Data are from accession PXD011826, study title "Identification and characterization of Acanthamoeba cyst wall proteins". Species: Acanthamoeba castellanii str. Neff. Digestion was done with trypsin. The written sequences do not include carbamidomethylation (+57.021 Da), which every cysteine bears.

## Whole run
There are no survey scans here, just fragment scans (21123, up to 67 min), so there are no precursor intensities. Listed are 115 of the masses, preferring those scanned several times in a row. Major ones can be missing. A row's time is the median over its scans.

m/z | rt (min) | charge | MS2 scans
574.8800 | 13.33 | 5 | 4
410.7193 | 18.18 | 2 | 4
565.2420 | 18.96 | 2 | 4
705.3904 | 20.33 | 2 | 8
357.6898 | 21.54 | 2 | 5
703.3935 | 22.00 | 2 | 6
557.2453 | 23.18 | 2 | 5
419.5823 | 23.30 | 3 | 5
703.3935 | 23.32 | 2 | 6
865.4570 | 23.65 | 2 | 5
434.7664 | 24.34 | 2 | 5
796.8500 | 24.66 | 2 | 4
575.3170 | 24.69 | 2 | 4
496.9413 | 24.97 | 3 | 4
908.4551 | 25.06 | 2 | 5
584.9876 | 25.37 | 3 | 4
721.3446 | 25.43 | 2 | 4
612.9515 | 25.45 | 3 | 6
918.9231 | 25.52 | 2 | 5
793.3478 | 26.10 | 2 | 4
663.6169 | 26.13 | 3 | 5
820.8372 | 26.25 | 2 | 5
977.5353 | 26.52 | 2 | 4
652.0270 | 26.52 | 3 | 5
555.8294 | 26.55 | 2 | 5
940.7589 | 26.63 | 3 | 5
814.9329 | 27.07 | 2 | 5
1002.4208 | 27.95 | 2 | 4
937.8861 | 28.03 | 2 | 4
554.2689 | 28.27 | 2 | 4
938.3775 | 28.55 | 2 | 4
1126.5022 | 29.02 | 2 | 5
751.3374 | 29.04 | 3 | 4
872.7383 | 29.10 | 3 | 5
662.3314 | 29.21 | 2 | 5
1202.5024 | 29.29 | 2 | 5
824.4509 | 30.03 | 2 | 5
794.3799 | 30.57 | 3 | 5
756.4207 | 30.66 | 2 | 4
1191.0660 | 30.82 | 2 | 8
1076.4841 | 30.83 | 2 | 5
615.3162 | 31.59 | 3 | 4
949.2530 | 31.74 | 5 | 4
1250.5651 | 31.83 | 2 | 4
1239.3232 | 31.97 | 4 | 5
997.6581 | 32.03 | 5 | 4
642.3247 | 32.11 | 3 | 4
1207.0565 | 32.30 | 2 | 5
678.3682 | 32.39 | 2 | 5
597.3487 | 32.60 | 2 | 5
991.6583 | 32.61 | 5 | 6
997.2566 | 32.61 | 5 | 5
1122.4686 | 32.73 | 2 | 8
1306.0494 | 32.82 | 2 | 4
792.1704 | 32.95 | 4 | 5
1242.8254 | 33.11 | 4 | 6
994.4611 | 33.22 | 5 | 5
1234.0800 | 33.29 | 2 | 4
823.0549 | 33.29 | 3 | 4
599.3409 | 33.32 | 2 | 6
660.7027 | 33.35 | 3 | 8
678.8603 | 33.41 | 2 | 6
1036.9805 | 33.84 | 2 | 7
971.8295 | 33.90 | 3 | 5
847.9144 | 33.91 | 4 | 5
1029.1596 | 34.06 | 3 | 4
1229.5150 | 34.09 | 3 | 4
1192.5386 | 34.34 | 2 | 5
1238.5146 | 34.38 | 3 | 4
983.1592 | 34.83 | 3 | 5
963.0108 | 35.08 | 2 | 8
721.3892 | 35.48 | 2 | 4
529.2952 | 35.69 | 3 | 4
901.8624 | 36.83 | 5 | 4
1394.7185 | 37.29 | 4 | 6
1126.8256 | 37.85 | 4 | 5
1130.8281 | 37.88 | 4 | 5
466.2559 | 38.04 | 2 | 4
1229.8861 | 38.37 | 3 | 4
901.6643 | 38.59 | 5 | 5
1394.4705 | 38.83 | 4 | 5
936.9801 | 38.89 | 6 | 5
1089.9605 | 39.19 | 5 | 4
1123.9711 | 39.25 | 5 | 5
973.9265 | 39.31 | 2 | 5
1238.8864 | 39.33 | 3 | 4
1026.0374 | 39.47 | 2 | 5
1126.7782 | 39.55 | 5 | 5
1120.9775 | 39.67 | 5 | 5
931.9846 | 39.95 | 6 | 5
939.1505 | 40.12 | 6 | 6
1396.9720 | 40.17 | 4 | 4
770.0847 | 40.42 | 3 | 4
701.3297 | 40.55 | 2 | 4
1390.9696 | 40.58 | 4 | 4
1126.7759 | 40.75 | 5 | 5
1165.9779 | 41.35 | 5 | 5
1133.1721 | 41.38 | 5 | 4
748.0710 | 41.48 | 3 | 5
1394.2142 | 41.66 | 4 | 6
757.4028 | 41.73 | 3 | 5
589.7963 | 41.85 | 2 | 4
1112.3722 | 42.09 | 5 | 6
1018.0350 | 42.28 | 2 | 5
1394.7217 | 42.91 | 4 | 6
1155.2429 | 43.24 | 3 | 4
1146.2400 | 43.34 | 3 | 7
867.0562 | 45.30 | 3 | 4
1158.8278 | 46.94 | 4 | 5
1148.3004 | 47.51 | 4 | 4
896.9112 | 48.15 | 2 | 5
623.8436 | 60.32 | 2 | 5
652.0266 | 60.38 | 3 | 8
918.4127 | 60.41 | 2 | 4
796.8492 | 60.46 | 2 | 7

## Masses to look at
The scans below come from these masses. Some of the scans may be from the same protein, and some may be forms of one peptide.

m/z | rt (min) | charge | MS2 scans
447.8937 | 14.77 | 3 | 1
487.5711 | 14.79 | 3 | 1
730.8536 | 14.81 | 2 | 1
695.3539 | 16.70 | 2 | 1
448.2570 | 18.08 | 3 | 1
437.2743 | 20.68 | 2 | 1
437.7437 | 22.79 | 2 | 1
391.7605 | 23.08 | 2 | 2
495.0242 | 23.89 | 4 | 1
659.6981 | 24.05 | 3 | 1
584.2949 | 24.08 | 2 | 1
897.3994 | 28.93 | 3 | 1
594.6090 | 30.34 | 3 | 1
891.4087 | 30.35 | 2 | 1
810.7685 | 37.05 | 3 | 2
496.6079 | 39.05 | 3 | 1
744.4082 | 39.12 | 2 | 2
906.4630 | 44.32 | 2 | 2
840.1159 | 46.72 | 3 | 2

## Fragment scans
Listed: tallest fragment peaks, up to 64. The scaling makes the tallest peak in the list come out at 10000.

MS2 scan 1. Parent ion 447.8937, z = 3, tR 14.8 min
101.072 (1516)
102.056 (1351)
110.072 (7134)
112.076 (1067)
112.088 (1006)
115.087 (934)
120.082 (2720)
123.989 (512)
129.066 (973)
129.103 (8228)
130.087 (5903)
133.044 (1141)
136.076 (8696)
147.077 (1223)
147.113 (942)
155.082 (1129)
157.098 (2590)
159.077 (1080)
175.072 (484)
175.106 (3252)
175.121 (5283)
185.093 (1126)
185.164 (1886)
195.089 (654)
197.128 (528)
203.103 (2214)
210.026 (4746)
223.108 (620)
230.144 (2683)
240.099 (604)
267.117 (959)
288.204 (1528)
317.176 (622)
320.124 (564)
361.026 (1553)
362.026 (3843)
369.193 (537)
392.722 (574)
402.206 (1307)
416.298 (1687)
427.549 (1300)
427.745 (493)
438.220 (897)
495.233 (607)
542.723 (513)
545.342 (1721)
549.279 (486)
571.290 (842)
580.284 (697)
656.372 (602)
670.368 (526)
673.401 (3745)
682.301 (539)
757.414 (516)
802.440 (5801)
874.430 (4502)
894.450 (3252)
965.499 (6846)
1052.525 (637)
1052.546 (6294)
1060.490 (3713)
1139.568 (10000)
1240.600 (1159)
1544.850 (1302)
Match: TTSSYEQEKLR
Confidence in the match: firm
Alternatives: none close
Fragment matches:
101.072,imm(Q)
102.056,imm(E)
112.088,imm(R-17)
136.076,imm(Y)
147.077,int SS-28
175.072,int SS
175.106,a2
175.121,y1
185.093,b2-18
203.103,b2
288.204,y2
392.722,y6-18^2+
416.298,y3
545.342,y4
656.372,y5-17
673.401,y5
802.440,y6
965.499,y7
1052.546,y8
1139.568,y9
1240.600,y10

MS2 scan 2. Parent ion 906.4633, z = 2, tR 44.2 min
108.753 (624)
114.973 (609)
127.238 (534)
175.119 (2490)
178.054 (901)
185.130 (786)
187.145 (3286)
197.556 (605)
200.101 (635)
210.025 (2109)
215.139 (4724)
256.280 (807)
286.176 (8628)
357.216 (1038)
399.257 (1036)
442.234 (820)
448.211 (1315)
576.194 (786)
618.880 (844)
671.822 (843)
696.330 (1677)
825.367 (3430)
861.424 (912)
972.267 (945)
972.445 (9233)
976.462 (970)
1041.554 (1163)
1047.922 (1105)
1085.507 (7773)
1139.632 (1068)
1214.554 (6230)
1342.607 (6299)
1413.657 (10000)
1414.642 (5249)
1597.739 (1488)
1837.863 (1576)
Match: TLALAQEIFETFTGDR
Confidence in the match: firm
Alternatives: none close
Fragment matches:
175.119,y1
187.145,a2
200.101,int AQ
215.139,b2
286.176,b3
399.257,b4
448.211,y4
671.822,y11^2+
696.330,y6
825.367,y7
972.445,y8
1085.507,y9
1214.554,y10
1342.607,y11
1413.657,y12

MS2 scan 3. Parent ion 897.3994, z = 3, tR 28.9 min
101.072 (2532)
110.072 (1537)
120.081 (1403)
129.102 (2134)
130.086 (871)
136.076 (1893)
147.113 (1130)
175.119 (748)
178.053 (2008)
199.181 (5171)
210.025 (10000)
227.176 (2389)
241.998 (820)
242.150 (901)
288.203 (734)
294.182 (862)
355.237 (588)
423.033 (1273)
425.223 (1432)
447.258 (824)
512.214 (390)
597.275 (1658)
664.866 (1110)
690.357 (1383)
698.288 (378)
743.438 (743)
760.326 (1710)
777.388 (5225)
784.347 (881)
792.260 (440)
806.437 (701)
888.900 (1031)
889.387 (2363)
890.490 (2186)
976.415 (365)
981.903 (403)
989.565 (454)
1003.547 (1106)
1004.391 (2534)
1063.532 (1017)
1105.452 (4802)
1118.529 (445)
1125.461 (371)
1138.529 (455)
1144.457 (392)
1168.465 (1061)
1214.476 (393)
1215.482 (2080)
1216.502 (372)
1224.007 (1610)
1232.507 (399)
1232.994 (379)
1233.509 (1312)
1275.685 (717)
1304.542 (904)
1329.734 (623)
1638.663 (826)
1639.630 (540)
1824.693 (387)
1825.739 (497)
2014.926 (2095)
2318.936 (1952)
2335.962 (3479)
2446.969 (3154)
Match: ILQSTDAHWGYNAQTDEYGDMFK
Confidence in the match: firm
Alternatives: none close
Fragment matches:
101.072,imm(Q)
110.072,imm(H)
120.081,imm(F)
129.102,y1-18
130.086,y1-17
136.076,imm(Y)
147.113,y1
199.181,a2
227.176,b2
242.150,int LQ
294.182,y2
355.237,b3
425.223,y3
597.275,y5
760.326,y6
889.387,y7
1004.391,y8
1105.452,y9
1168.465,y20^2+
1215.482,y10-18
1216.502,y10-17
1224.007,y21-17^2+
1232.507,y21^2+
1233.509,y10
1304.542,y11
1638.663,y14
2318.936,y20-17
2335.962,y20
2446.969,y21-17

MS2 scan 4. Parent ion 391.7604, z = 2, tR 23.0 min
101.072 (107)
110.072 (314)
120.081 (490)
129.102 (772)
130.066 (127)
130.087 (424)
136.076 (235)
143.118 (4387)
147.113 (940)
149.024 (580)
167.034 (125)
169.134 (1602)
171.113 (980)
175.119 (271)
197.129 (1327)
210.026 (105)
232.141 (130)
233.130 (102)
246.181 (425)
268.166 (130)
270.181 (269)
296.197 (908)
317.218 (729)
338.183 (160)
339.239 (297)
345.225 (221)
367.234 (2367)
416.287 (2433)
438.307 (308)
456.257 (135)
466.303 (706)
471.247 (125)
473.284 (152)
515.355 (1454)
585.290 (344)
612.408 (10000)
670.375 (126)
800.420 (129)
Match: GLPVVAVK
Confidence in the match: firm
Alternatives: none close
Fragment matches:
129.102,y1-18
130.087,y1-17
143.118,a2
147.113,y1
169.134,int PV-28
171.113,b2
197.129,int PV
246.181,y2
268.166,b3
270.181,int VVA
296.197,int PVV
317.218,y3
339.239,a4
367.234,b4
416.287,y4
438.307,a5
466.303,b5
515.355,y5
612.408,y6

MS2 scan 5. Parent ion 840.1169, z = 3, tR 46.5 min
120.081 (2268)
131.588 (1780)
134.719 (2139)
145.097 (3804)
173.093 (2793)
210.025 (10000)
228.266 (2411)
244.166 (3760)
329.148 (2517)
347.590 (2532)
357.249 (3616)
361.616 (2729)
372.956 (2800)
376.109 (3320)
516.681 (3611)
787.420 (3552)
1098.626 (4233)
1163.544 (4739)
Match: TAIDAAASVSSLMTTTEAIVVELPK
Confidence in the match: tentative
Alternatives: none close
Fragment matches:
145.097,a2
173.093,b2
244.166,y2
329.148,int DAAA
357.249,y3
1098.626,y10

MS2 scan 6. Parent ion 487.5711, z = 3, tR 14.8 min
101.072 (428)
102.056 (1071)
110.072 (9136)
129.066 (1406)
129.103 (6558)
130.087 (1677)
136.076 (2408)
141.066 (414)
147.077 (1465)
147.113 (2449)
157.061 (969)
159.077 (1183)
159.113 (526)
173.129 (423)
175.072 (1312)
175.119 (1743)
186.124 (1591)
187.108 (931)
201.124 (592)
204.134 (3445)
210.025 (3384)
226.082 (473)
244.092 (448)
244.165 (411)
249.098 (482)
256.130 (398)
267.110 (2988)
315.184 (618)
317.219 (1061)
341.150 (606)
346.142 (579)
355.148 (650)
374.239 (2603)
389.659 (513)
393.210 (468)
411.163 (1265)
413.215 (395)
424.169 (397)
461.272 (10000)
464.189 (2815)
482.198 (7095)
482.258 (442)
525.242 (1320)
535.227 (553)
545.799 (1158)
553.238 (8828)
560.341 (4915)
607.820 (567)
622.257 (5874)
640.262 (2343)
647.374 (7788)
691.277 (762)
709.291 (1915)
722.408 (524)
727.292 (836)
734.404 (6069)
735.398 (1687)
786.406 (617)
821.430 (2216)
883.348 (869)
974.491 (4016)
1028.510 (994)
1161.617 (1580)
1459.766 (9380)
Match: HEGSAASSSSVSGLGK
Confidence in the match: firm
Alternatives: none close
Fragment matches:
102.056,imm(E)
110.072,imm(H)
129.103,y1-18
130.087,y1-17
141.066,int SA-18
147.077,int SS-28
147.113,y1
157.061,int SS-18
159.077,int SA
159.113,y3^2+
175.072,int SS
186.124,y2-18
187.108,y2-17
204.134,y2
249.098,b2-18
267.110,b2
315.184,y7-18^2+
317.219,y3
355.148,b8-18^2+
374.239,y4
411.163,b4
461.272,y5
464.189,b5-18
482.198,b5
525.242,a6
535.227,b6-18
553.238,b6
560.341,y6
622.257,b7-18
640.262,b7
647.374,y7
709.291,b8-18
727.292,b8
734.404,y8
821.430,y9
883.348,b10-18

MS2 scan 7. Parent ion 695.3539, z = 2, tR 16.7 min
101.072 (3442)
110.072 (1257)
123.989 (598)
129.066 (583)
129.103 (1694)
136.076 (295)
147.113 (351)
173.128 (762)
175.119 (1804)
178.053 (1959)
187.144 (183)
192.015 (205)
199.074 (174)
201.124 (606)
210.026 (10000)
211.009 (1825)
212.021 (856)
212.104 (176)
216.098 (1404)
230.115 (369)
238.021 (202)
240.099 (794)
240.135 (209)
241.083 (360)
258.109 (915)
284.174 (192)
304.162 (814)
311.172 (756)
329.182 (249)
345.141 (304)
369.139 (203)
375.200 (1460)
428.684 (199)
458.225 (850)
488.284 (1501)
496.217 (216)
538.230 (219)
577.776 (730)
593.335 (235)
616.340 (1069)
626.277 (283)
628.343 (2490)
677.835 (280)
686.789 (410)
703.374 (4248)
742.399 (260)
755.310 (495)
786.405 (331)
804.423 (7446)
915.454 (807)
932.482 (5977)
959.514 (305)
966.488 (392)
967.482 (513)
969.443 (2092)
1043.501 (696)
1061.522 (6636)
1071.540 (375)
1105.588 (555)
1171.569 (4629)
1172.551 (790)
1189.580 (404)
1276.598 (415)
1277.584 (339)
Match: LSQEQTSQLAER
Confidence in the match: firm
Alternatives: none close
Fragment matches:
101.072,imm(Q)
173.128,a2
175.119,y1
201.124,b2
212.104,int QT-18
216.098,int SQ
230.115,int QT
240.099,int QE-18
258.109,int QE
304.162,y2
311.172,b3-18
329.182,b3
345.141,int SQE
375.200,y3
458.225,b4
488.284,y4
616.340,y5
703.374,y6
786.405,y7-18
804.423,y7
915.454,y8-17
932.482,y8
1061.522,y9
1171.569,y10-18
1172.551,y10-17
1189.580,y10

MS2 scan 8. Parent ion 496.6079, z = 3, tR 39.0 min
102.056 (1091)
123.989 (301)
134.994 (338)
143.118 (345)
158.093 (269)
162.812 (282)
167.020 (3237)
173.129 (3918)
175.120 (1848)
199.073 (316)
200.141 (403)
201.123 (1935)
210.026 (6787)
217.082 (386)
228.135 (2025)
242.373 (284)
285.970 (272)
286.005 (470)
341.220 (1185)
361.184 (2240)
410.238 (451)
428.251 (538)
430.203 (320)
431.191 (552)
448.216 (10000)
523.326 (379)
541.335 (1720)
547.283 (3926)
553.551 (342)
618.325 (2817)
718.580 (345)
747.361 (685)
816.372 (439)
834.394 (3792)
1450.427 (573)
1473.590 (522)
Match: SLINLLSEAVSGER
Confidence in the match: firm
Alternatives: none close
Fragment matches:
102.056,imm(E)
158.093,y1-17
173.129,a2
175.120,y1
199.073,int SE-18
200.141,int IN-28
201.123,b2
217.082,int SE
228.135,int IN
341.220,int LIN
361.184,y3
410.238,b4-18
428.251,b4
430.203,y4-18
431.191,y4-17
448.216,y4
523.326,b5-18
541.335,b5
547.283,y5
618.325,y6
747.361,y7
834.394,y8

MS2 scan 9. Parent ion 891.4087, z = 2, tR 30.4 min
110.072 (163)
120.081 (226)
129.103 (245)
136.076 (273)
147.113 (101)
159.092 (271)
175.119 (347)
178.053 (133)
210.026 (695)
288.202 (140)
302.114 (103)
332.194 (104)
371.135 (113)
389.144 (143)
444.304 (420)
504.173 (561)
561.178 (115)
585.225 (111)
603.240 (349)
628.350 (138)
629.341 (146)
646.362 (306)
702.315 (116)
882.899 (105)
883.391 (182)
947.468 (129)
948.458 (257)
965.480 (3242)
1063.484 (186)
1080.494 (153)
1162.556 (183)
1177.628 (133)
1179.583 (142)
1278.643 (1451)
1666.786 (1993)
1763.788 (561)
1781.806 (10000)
Match: DSWDVVDGFDSDRLR
Confidence in the match: firm
Alternatives: none close
Fragment matches:
120.081,imm(F)
159.092,imm(W)
175.119,y1
288.202,y2
302.114,int WD
371.135,b3-18
389.144,b3
444.304,y3
504.173,b4
585.225,b5-18
603.240,b5
628.350,y5-18
629.341,y5-17
646.362,y5
702.315,b6
882.899,precursor-17^2+
947.468,y8-18
948.458,y8-17
965.480,y8
1063.484,y9-17
1162.556,y10-17
1179.583,y10
1278.643,y11
1666.786,y14
1781.806,precursor

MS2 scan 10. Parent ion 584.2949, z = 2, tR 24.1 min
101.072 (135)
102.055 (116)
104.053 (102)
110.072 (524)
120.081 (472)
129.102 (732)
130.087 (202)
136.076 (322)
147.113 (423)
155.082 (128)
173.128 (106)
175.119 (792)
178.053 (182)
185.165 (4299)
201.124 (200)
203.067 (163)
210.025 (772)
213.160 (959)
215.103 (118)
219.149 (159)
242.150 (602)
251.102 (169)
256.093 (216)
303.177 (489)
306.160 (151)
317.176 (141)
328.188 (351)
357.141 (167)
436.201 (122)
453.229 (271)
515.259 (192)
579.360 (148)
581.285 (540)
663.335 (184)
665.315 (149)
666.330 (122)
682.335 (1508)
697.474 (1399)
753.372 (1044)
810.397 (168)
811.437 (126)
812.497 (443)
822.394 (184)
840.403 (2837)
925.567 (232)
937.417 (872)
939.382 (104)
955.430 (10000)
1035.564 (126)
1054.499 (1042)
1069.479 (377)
Match: LVDSATQFMR
Confidence in the match: firm
Alternatives: none close
Fragment matches:
101.072,imm(Q)
104.053,imm(M)
120.081,imm(F)
175.119,y1
185.165,a2
203.067,int DS
213.160,b2
215.103,int VD
306.160,y2
328.188,b3
436.201,y3-17
453.229,y3
581.285,y4
682.335,y5
753.372,y6
822.394,y7-18
840.403,y7
937.417,y8-18
955.430,y8
1054.499,y9

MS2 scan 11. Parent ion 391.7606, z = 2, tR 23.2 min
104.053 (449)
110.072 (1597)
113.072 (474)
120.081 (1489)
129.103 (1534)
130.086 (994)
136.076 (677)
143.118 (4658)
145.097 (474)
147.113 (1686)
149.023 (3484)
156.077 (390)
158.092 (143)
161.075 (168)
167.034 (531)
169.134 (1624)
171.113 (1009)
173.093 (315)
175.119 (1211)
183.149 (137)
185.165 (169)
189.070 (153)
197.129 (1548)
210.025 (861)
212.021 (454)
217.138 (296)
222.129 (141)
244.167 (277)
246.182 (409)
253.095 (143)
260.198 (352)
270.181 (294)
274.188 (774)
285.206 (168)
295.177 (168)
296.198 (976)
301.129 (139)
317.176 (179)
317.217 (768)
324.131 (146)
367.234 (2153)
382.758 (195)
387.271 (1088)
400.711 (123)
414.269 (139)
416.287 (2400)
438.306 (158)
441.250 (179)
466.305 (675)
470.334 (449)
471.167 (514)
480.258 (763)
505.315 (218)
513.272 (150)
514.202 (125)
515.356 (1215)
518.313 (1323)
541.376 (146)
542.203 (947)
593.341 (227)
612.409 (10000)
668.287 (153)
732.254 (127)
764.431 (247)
The same precursor as scan 4 and at about the same time. The peaks in common include that scan's b4, b5, y1, y2, y3, y4, y5 and y6.
Match: GLPVVAVK
Confidence in the match: firm
Alternatives: none close
Fragment matches:
129.103,y1-18
130.086,y1-17
143.118,a2
147.113,y1
169.134,int PV-28
171.113,b2
197.129,int PV
246.182,y2
270.181,int VVA
296.198,int PVV
317.217,y3
367.234,b4
382.758,precursor-18^2+
416.287,y4
438.306,a5
466.305,b5
515.356,y5
612.409,y6

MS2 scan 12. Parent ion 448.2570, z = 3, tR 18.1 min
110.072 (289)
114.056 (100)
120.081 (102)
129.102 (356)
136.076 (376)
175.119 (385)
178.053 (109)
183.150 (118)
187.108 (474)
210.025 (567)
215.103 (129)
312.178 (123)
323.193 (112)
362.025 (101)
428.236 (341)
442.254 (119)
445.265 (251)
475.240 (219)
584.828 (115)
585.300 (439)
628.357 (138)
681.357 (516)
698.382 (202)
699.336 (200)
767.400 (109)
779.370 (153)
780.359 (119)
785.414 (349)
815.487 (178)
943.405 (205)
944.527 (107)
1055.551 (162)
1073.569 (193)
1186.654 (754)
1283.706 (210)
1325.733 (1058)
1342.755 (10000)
Match: RLEEGLSIGGRR
Confidence in the match: firm
Alternatives: none close
Fragment matches:
175.119,y1
323.193,y6^2+
428.236,y4-17
442.254,precursor-18^3+
445.265,y4
584.828,b11^2+
585.300,b5
628.357,y6-17
681.357,b6-17
698.382,b6
767.400,b7-18
785.414,b7
815.487,y8
944.527,y9
1055.551,y10-18
1073.569,y10
1186.654,y11
1342.755,precursor

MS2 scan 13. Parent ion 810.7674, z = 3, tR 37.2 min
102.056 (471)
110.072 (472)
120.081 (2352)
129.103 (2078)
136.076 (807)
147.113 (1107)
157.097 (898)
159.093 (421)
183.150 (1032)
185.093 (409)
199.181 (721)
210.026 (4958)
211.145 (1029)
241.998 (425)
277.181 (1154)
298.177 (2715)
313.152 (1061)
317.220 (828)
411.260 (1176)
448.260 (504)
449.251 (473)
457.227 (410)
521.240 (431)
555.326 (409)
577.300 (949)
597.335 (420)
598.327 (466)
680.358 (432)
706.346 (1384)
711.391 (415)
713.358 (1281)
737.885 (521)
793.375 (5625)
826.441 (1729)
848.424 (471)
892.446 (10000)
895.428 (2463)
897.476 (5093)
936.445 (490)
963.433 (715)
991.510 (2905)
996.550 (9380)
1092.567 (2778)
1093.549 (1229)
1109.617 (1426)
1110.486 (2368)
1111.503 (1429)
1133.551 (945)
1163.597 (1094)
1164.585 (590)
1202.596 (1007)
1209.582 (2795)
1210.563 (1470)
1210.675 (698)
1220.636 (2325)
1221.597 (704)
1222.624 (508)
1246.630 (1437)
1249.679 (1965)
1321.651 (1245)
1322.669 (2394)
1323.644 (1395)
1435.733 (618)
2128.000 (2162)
Match: KNNLQDIAVLTGATVVSEEMGLK
Confidence in the match: firm
Alternatives: none close
Fragment matches:
102.056,imm(E)
129.103,y1-18
147.113,y1
317.220,y3
448.260,y4
449.251,b8^2+
555.326,b10^2+
577.300,y5
597.335,b11-17^2+
598.327,b5
706.346,y6
711.391,b14-18^2+
713.358,b6
793.375,y7
826.441,b7
892.446,y8
897.476,b8
991.510,y9
996.550,b9
1092.567,y10
1109.617,b10
1163.597,y11
1202.596,y12-18
1210.675,b11
1220.636,y12
1249.679,b12-18
1321.651,y13

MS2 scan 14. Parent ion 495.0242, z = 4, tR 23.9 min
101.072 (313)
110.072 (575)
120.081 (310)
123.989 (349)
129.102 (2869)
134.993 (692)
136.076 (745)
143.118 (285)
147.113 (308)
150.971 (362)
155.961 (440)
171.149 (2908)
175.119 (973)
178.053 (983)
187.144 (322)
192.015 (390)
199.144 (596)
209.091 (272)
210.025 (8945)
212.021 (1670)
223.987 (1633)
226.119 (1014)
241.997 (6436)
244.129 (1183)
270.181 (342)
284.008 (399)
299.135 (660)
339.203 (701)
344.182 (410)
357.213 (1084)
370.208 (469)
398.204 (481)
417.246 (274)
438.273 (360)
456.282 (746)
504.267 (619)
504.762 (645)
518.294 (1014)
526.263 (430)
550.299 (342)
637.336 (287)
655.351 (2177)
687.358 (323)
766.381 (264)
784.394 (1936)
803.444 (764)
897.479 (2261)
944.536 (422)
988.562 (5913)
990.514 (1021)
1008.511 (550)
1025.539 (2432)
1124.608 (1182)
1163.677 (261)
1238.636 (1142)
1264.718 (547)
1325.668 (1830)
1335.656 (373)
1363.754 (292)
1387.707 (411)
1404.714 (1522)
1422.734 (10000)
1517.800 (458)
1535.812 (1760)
Match: VVDKLPSNVQIEHTLER
Confidence in the match: firm
Alternatives: none close
Fragment matches:
101.072,imm(Q)
110.072,imm(H)
171.149,a2
175.119,y1
199.144,b2
244.129,int DK
299.135,int PSN
344.182,int TLE
357.213,int DKL
398.204,int PSNV
417.246,y3
456.282,int VDKL
504.267,y8-18^2+
504.762,y8-17^2+
518.294,y4
526.263,int PSNVQ
637.336,y5-18
655.351,y5
766.381,y6-18
784.394,y6
897.479,y7
1008.511,y8-17
1025.539,y8
1124.608,y9
1404.714,y12-18
1422.734,y12
1517.800,y13-18
1535.812,y13

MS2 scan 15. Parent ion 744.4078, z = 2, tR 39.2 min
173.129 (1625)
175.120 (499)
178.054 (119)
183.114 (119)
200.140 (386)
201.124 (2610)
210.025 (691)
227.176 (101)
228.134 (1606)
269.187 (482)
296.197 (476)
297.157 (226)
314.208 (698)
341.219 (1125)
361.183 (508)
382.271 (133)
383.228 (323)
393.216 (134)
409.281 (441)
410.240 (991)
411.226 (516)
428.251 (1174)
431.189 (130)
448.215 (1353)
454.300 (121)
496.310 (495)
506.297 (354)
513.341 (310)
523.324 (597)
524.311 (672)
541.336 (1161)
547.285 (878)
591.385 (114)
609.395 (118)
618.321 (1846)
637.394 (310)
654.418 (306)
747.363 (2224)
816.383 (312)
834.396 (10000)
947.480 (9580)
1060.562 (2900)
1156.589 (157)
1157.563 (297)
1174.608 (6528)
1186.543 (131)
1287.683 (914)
Same neutral mass as scan 8, at another charge and at about the same time. Shared peaks include that scan's b5, y1, y3, y4, y5, y6, y7 and y8.
Match: SLINLLSEAVSGER
Confidence in the match: firm
Alternatives: none close
Fragment matches:
173.129,a2
175.120,y1
183.114,b2-18
200.140,int IN-28
201.124,b2
227.176,int LI
228.134,int IN
296.197,b3-18
314.208,b3
341.219,int LIN
361.183,y3
410.240,b4-18
411.226,b4-17
428.251,b4
431.189,y4-17
448.215,y4
454.300,int LINL
513.341,a5
523.324,b5-18
524.311,b5-17
541.336,b5
547.285,y5
618.321,y6
637.394,b6-17
654.418,b6
747.363,y7
816.383,y8-18
834.396,y8
947.480,y9
1060.562,y10
1156.589,y11-18
1174.608,y11
1287.683,y12

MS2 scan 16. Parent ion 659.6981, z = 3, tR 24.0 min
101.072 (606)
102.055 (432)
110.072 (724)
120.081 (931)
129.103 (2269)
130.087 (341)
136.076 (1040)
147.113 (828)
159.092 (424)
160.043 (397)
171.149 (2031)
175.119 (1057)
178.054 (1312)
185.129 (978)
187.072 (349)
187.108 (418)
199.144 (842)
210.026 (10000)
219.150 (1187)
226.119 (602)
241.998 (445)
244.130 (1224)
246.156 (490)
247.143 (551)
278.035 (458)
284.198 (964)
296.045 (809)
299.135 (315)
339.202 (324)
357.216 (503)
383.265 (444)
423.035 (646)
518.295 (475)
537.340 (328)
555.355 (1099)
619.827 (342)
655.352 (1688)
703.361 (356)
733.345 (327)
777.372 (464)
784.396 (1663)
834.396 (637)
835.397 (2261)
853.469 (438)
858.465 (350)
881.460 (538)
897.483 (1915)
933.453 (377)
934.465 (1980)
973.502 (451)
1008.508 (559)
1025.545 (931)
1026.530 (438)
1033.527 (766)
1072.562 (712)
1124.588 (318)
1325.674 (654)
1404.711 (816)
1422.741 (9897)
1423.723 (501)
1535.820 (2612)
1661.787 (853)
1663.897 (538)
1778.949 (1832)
Same neutral mass as scan 14, in a different charge state and at about the same time. The peaks in common include that scan's y4, y5, y6, y7, y8, y9, y12 and y13.
Match: VVDKLPSNVQIEHTLER
Confidence in the match: firm
Alternatives: none close
Fragment matches:
101.072,imm(Q)
102.055,imm(E)
110.072,imm(H)
171.149,a2
175.119,y1
199.144,b2
244.130,int DK
299.135,int PSN
357.216,int DKL
518.295,y4
537.340,b5-18
555.355,b5
619.827,y10^2+
655.352,y5
703.361,y12-17^2+
784.396,y6
853.469,b8
881.460,y15-17^2+
897.483,y7
1008.508,y8-17
1025.545,y8
1124.588,y9
1325.674,y11
1404.711,y12-18
1422.741,y12
1535.820,y13
1663.897,y14
1778.949,y15
Likely also present: IAVVVGTVTDDAR, 2+, precursor 658.36. Ions: b2 185.129, y2 246.156, b3 284.198, b4 383.265, y7 777.372, y8 834.396

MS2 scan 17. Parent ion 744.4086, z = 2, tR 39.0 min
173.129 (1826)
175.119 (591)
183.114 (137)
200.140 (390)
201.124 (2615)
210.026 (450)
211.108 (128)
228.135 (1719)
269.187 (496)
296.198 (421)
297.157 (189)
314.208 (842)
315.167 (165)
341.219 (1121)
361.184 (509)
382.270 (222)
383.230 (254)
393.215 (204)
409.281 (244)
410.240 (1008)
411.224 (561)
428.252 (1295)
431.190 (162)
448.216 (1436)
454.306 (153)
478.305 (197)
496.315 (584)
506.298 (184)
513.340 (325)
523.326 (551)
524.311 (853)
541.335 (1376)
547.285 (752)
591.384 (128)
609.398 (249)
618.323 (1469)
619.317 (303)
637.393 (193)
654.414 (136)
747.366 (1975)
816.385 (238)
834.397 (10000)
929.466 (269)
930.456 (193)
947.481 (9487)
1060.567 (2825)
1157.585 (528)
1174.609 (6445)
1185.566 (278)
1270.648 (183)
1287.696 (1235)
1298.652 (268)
The same neutral mass as scan 8, in a different charge state and at about the same time. The peaks in common include scan 8's b5, y1, y3, y4, y5, y6, y7 and y8.
Match: SLINLLSEAVSGER
Confidence in the match: firm
Alternatives: none close
Fragment matches:
173.129,a2
175.119,y1
183.114,b2-18
200.140,int IN-28
201.124,b2
228.135,int IN
296.198,b3-18
314.208,b3
315.167,int AVSG
341.219,int LIN
361.184,y3
410.240,b4-18
411.224,b4-17
428.252,b4
431.190,y4-17
448.216,y4
454.306,int LINL
513.340,a5
523.326,b5-18
524.311,b5-17
541.335,b5
547.285,y5
618.323,y6
637.393,b6-17
654.414,b6
747.366,y7
816.385,y8-18
834.397,y8
929.466,y9-18
930.456,y9-17
947.481,y9
1060.567,y10
1157.585,y11-17
1174.609,y11
1287.696,y12

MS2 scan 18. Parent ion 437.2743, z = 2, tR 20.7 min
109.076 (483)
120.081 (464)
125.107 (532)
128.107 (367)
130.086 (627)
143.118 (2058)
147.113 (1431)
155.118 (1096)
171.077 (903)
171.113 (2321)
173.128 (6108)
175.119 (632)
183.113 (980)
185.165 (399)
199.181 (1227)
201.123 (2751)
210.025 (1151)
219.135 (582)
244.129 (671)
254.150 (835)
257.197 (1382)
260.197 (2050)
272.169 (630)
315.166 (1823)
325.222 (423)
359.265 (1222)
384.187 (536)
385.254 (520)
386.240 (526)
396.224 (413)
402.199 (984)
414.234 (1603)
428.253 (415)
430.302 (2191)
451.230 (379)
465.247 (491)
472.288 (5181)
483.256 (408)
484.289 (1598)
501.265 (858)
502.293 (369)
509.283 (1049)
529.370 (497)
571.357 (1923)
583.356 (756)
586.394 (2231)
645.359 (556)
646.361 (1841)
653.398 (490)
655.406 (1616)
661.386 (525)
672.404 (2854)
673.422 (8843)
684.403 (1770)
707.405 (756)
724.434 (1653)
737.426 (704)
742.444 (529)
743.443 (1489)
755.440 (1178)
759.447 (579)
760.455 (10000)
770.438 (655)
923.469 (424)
Match: LSSGVAVLK
Confidence in the match: firm
Alternatives: none close
Fragment matches:
130.086,y1-17
143.118,int VA-28
147.113,y1
171.113,int VA
173.128,a2
183.113,b2-18
201.123,b2
244.129,int SGV
260.197,y2
315.166,int SGVA
359.265,y3
430.302,y4
529.370,y5
586.394,y6
673.422,y7
742.444,y8-18
760.455,y8

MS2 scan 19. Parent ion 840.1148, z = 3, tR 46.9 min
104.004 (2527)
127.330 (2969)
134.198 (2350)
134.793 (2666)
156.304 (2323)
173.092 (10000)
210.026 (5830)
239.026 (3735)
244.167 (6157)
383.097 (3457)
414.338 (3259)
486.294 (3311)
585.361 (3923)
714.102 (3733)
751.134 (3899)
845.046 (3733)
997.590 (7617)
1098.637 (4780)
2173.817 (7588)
Match: TAIDAAASVSSLMTTTEAIVVELPK
Confidence in the match: good
Alternatives: none close
Fragment matches:
173.092,b2
244.167,y2
486.294,y4
585.361,y5
997.590,y9
1098.637,y10

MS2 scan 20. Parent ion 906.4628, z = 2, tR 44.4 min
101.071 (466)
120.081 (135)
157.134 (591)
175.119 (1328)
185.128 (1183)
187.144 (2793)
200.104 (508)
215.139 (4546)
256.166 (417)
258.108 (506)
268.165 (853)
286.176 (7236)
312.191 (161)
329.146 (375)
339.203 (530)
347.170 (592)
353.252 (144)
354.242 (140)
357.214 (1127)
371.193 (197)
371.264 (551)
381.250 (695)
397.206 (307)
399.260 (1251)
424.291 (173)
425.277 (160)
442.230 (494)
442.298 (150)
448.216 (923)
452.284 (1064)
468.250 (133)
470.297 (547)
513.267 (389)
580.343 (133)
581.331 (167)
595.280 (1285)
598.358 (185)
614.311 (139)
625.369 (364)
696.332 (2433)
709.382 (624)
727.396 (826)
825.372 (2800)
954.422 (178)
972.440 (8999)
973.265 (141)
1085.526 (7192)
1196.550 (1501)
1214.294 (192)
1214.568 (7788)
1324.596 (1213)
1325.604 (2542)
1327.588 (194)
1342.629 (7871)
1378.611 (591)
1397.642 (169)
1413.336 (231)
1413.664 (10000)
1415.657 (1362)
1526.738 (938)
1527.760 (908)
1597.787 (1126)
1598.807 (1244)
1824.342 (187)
The same precursor as scan 2 and at about the same time. The peaks in common include scan 2's y4, y6, y7, y8, y9, y10, y11 and y12.
Match: TLALAQEIFETFTGDR
Confidence in the match: firm
Alternatives: none close
Fragment matches:
101.071,imm(Q)
120.081,imm(F)
157.134,int LA-28
175.119,y1
185.128,int LA
187.144,a2
200.104,int AQ
215.139,b2
256.166,int ALA
258.108,int QE
268.165,b3-18
286.176,b3
329.146,int AQE
347.170,y3
371.193,int QEI
371.264,a4
381.250,b4-18
399.260,b4
442.230,int LAQE
448.216,y4
452.284,b5-18
470.297,b5
580.343,b6-18
581.331,b6-17
595.280,y5
598.358,b6
696.332,y6
709.382,b7-18
727.396,b7
825.372,y7
954.422,y8-18
972.440,y8
1085.526,y9
1196.550,y10-18
1214.568,y10
1325.604,y11-17
1342.629,y11
1413.664,y12
1526.738,y13
1597.787,y14

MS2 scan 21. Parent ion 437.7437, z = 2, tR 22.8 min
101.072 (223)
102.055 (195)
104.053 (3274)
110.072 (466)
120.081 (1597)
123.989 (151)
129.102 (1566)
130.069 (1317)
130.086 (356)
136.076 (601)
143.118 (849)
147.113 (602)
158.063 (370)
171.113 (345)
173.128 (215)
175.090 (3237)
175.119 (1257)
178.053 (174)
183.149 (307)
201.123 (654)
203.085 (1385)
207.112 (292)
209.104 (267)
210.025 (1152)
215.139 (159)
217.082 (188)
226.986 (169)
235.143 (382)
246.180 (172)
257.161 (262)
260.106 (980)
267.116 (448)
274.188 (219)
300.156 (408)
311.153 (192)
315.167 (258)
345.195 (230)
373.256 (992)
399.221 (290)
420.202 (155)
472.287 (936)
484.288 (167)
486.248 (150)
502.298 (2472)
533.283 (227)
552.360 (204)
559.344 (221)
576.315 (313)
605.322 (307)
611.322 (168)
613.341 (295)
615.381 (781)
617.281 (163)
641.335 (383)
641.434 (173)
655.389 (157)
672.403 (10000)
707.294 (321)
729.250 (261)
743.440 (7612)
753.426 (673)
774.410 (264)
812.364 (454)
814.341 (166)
Match: MAGLEVVR
Confidence in the match: firm
Alternatives: none close
Fragment matches:
102.055,imm(E)
104.053,imm(M)
143.118,int GL-28
171.113,int GL
175.090,a2
175.119,y1
203.085,b2
257.161,y2-17
260.106,b3
274.188,y2
300.156,int GLE
373.256,y3
399.221,int GLEV
484.288,y4-18
502.298,y4
615.381,y5
672.403,y6
743.440,y7

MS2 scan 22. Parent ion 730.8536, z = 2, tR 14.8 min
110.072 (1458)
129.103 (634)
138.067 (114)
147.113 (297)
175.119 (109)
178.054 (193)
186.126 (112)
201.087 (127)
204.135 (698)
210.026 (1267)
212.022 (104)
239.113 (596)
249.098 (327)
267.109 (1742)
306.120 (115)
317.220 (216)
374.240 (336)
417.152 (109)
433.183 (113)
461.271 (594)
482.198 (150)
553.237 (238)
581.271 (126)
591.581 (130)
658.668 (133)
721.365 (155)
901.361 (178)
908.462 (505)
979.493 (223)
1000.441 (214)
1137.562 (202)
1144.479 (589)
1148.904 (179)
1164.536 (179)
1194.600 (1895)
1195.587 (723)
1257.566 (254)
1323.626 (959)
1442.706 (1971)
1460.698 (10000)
Same neutral mass as scan 6, in a different charge state and at about the same time. Recurring here: scan 6's b2, b5, b6, y1, y2, y3, y4 and y5.
Match: HEGSAASSSSVSGLGK
Confidence in the match: firm
Alternatives: none close
Fragment matches:
110.072,imm(H)
129.103,y1-18
147.113,y1
204.135,y2
239.113,a2
249.098,b2-18
267.109,b2
306.120,b3-18
317.220,y3
374.240,y4
461.271,y5
482.198,b5
553.237,b6
901.361,b10
908.462,y10
979.493,y11
1000.441,b11
1137.562,y13
1144.479,b13
1194.600,y14
1257.566,b14
1323.626,y15
1460.698,precursor

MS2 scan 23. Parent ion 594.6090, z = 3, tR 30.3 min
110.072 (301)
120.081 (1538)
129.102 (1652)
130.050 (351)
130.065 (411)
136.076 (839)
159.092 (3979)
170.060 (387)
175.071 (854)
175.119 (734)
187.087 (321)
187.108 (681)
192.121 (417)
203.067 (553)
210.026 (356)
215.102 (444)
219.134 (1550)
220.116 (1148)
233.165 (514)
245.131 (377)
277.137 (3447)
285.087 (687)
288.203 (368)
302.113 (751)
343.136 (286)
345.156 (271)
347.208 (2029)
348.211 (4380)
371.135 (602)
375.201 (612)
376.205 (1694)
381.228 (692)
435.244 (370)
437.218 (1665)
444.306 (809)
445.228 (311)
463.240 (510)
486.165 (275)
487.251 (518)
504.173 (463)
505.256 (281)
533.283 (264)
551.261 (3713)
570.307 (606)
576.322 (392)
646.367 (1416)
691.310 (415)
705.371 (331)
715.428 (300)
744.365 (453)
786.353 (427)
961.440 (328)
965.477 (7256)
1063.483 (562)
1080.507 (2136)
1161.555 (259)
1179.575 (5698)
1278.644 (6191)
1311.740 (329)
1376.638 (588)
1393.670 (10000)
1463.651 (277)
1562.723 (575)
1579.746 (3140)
The same neutral mass as scan 9, in a different charge state and at about the same time. Recurring here: scan 9's b4, y1, y2, y3, y5, y8, y10 and y11.
Match: DSWDVVDGFDSDRLR
Confidence in the match: firm
Alternatives: none close
Fragment matches:
120.081,imm(F)
159.092,imm(W)
175.071,a2
175.119,y1
187.108,int DV-28
203.067,b2
215.102,int DV
288.203,y2
302.113,int WD
371.135,b3-18
444.306,y3
486.165,b4-18
504.173,b4
646.367,y5
744.365,y6-17
965.477,y8
1063.483,y9-17
1080.507,y9
1161.555,y10-18
1179.575,y10
1278.644,y11
1376.638,y12-17
1393.670,y12
1562.723,y13-17
1579.746,y13

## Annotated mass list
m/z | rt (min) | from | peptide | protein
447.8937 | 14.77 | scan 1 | TTSSYEQEKLR | Chaperonin GroL, putative (L8GUV2)
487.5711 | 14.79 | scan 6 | HEGSAASSSSVSGLGK | HAM1-like N-terminal domain-containing protein (L8H976)
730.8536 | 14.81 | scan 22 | HEGSAASSSSVSGLGK | HAM1-like N-terminal domain-containing protein (L8H976)
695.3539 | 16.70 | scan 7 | LSQEQTSQLAER | HAM1-like N-terminal domain-containing protein (L8H976)
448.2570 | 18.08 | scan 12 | RLEEGLSIGGRR | HAM1-like N-terminal domain-containing protein (L8H976)
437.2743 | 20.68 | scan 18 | LSSGVAVLK | Chaperonin GroL, putative (L8GUV2)
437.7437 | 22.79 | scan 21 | MAGLEVVR | HAM1-like N-terminal domain-containing protein (L8H976)
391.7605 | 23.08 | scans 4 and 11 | GLPVVAVK | Chaperonin GroL, putative (L8GUV2)
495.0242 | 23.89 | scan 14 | VVDKLPSNVQIEHTLER | HAM1-like N-terminal domain-containing protein (L8H976)
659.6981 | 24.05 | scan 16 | VVDKLPSNVQIEHTLER | HAM1-like N-terminal domain-containing protein (L8H976)
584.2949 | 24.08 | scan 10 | LVDSATQFMR | HAM1-like N-terminal domain-containing protein (L8H976)
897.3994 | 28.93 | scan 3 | ILQSTDAHWGYNAQTDEYGDMFK | Chaperonin GroL, putative (L8GUV2)
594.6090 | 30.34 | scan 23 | DSWDVVDGFDSDRLR | HAM1-like N-terminal domain-containing protein (L8H976)
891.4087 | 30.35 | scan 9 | DSWDVVDGFDSDRLR | HAM1-like N-terminal domain-containing protein (L8H976)
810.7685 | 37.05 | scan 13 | KNNLQDIAVLTGATVVSEEMGLK | Chaperonin GroL, putative (L8GUV2)
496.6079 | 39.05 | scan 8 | SLINLLSEAVSGER | HAM1-like N-terminal domain-containing protein (L8H976)
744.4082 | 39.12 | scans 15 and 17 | SLINLLSEAVSGER | HAM1-like N-terminal domain-containing protein (L8H976)
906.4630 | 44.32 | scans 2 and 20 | TLALAQEIFETFTGDR | HAM1-like N-terminal domain-containing protein (L8H976)
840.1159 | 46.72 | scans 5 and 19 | TAIDAAASVSSLMTTTEAIVVELPK | Chaperonin GroL, putative (L8GUV2)

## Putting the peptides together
- Scans 1, 3, 4, 11, 13, 18 and 19: 6 peptides of Chaperonin GroL, putative (ACA1_128510, L8GUV2). These scans cover residues 297-304, 313-335, 383-393, 399-407, 496-518 and 530-554 of its 575 residues. Scan 5 may belong here too.
- Scans 2, 6, 7, 8, 9, 10, 12, 14, 15, 16, 17, 20, 21, 22 and 23: 9 peptides of HAM1-like N-terminal domain-containing protein (ACA1_157970, L8H976). These scans cover residues 98-114, 143-152, 183-197, 209-216, 226-239, 308-335, 338-349 and 405-420 of its 776 residues.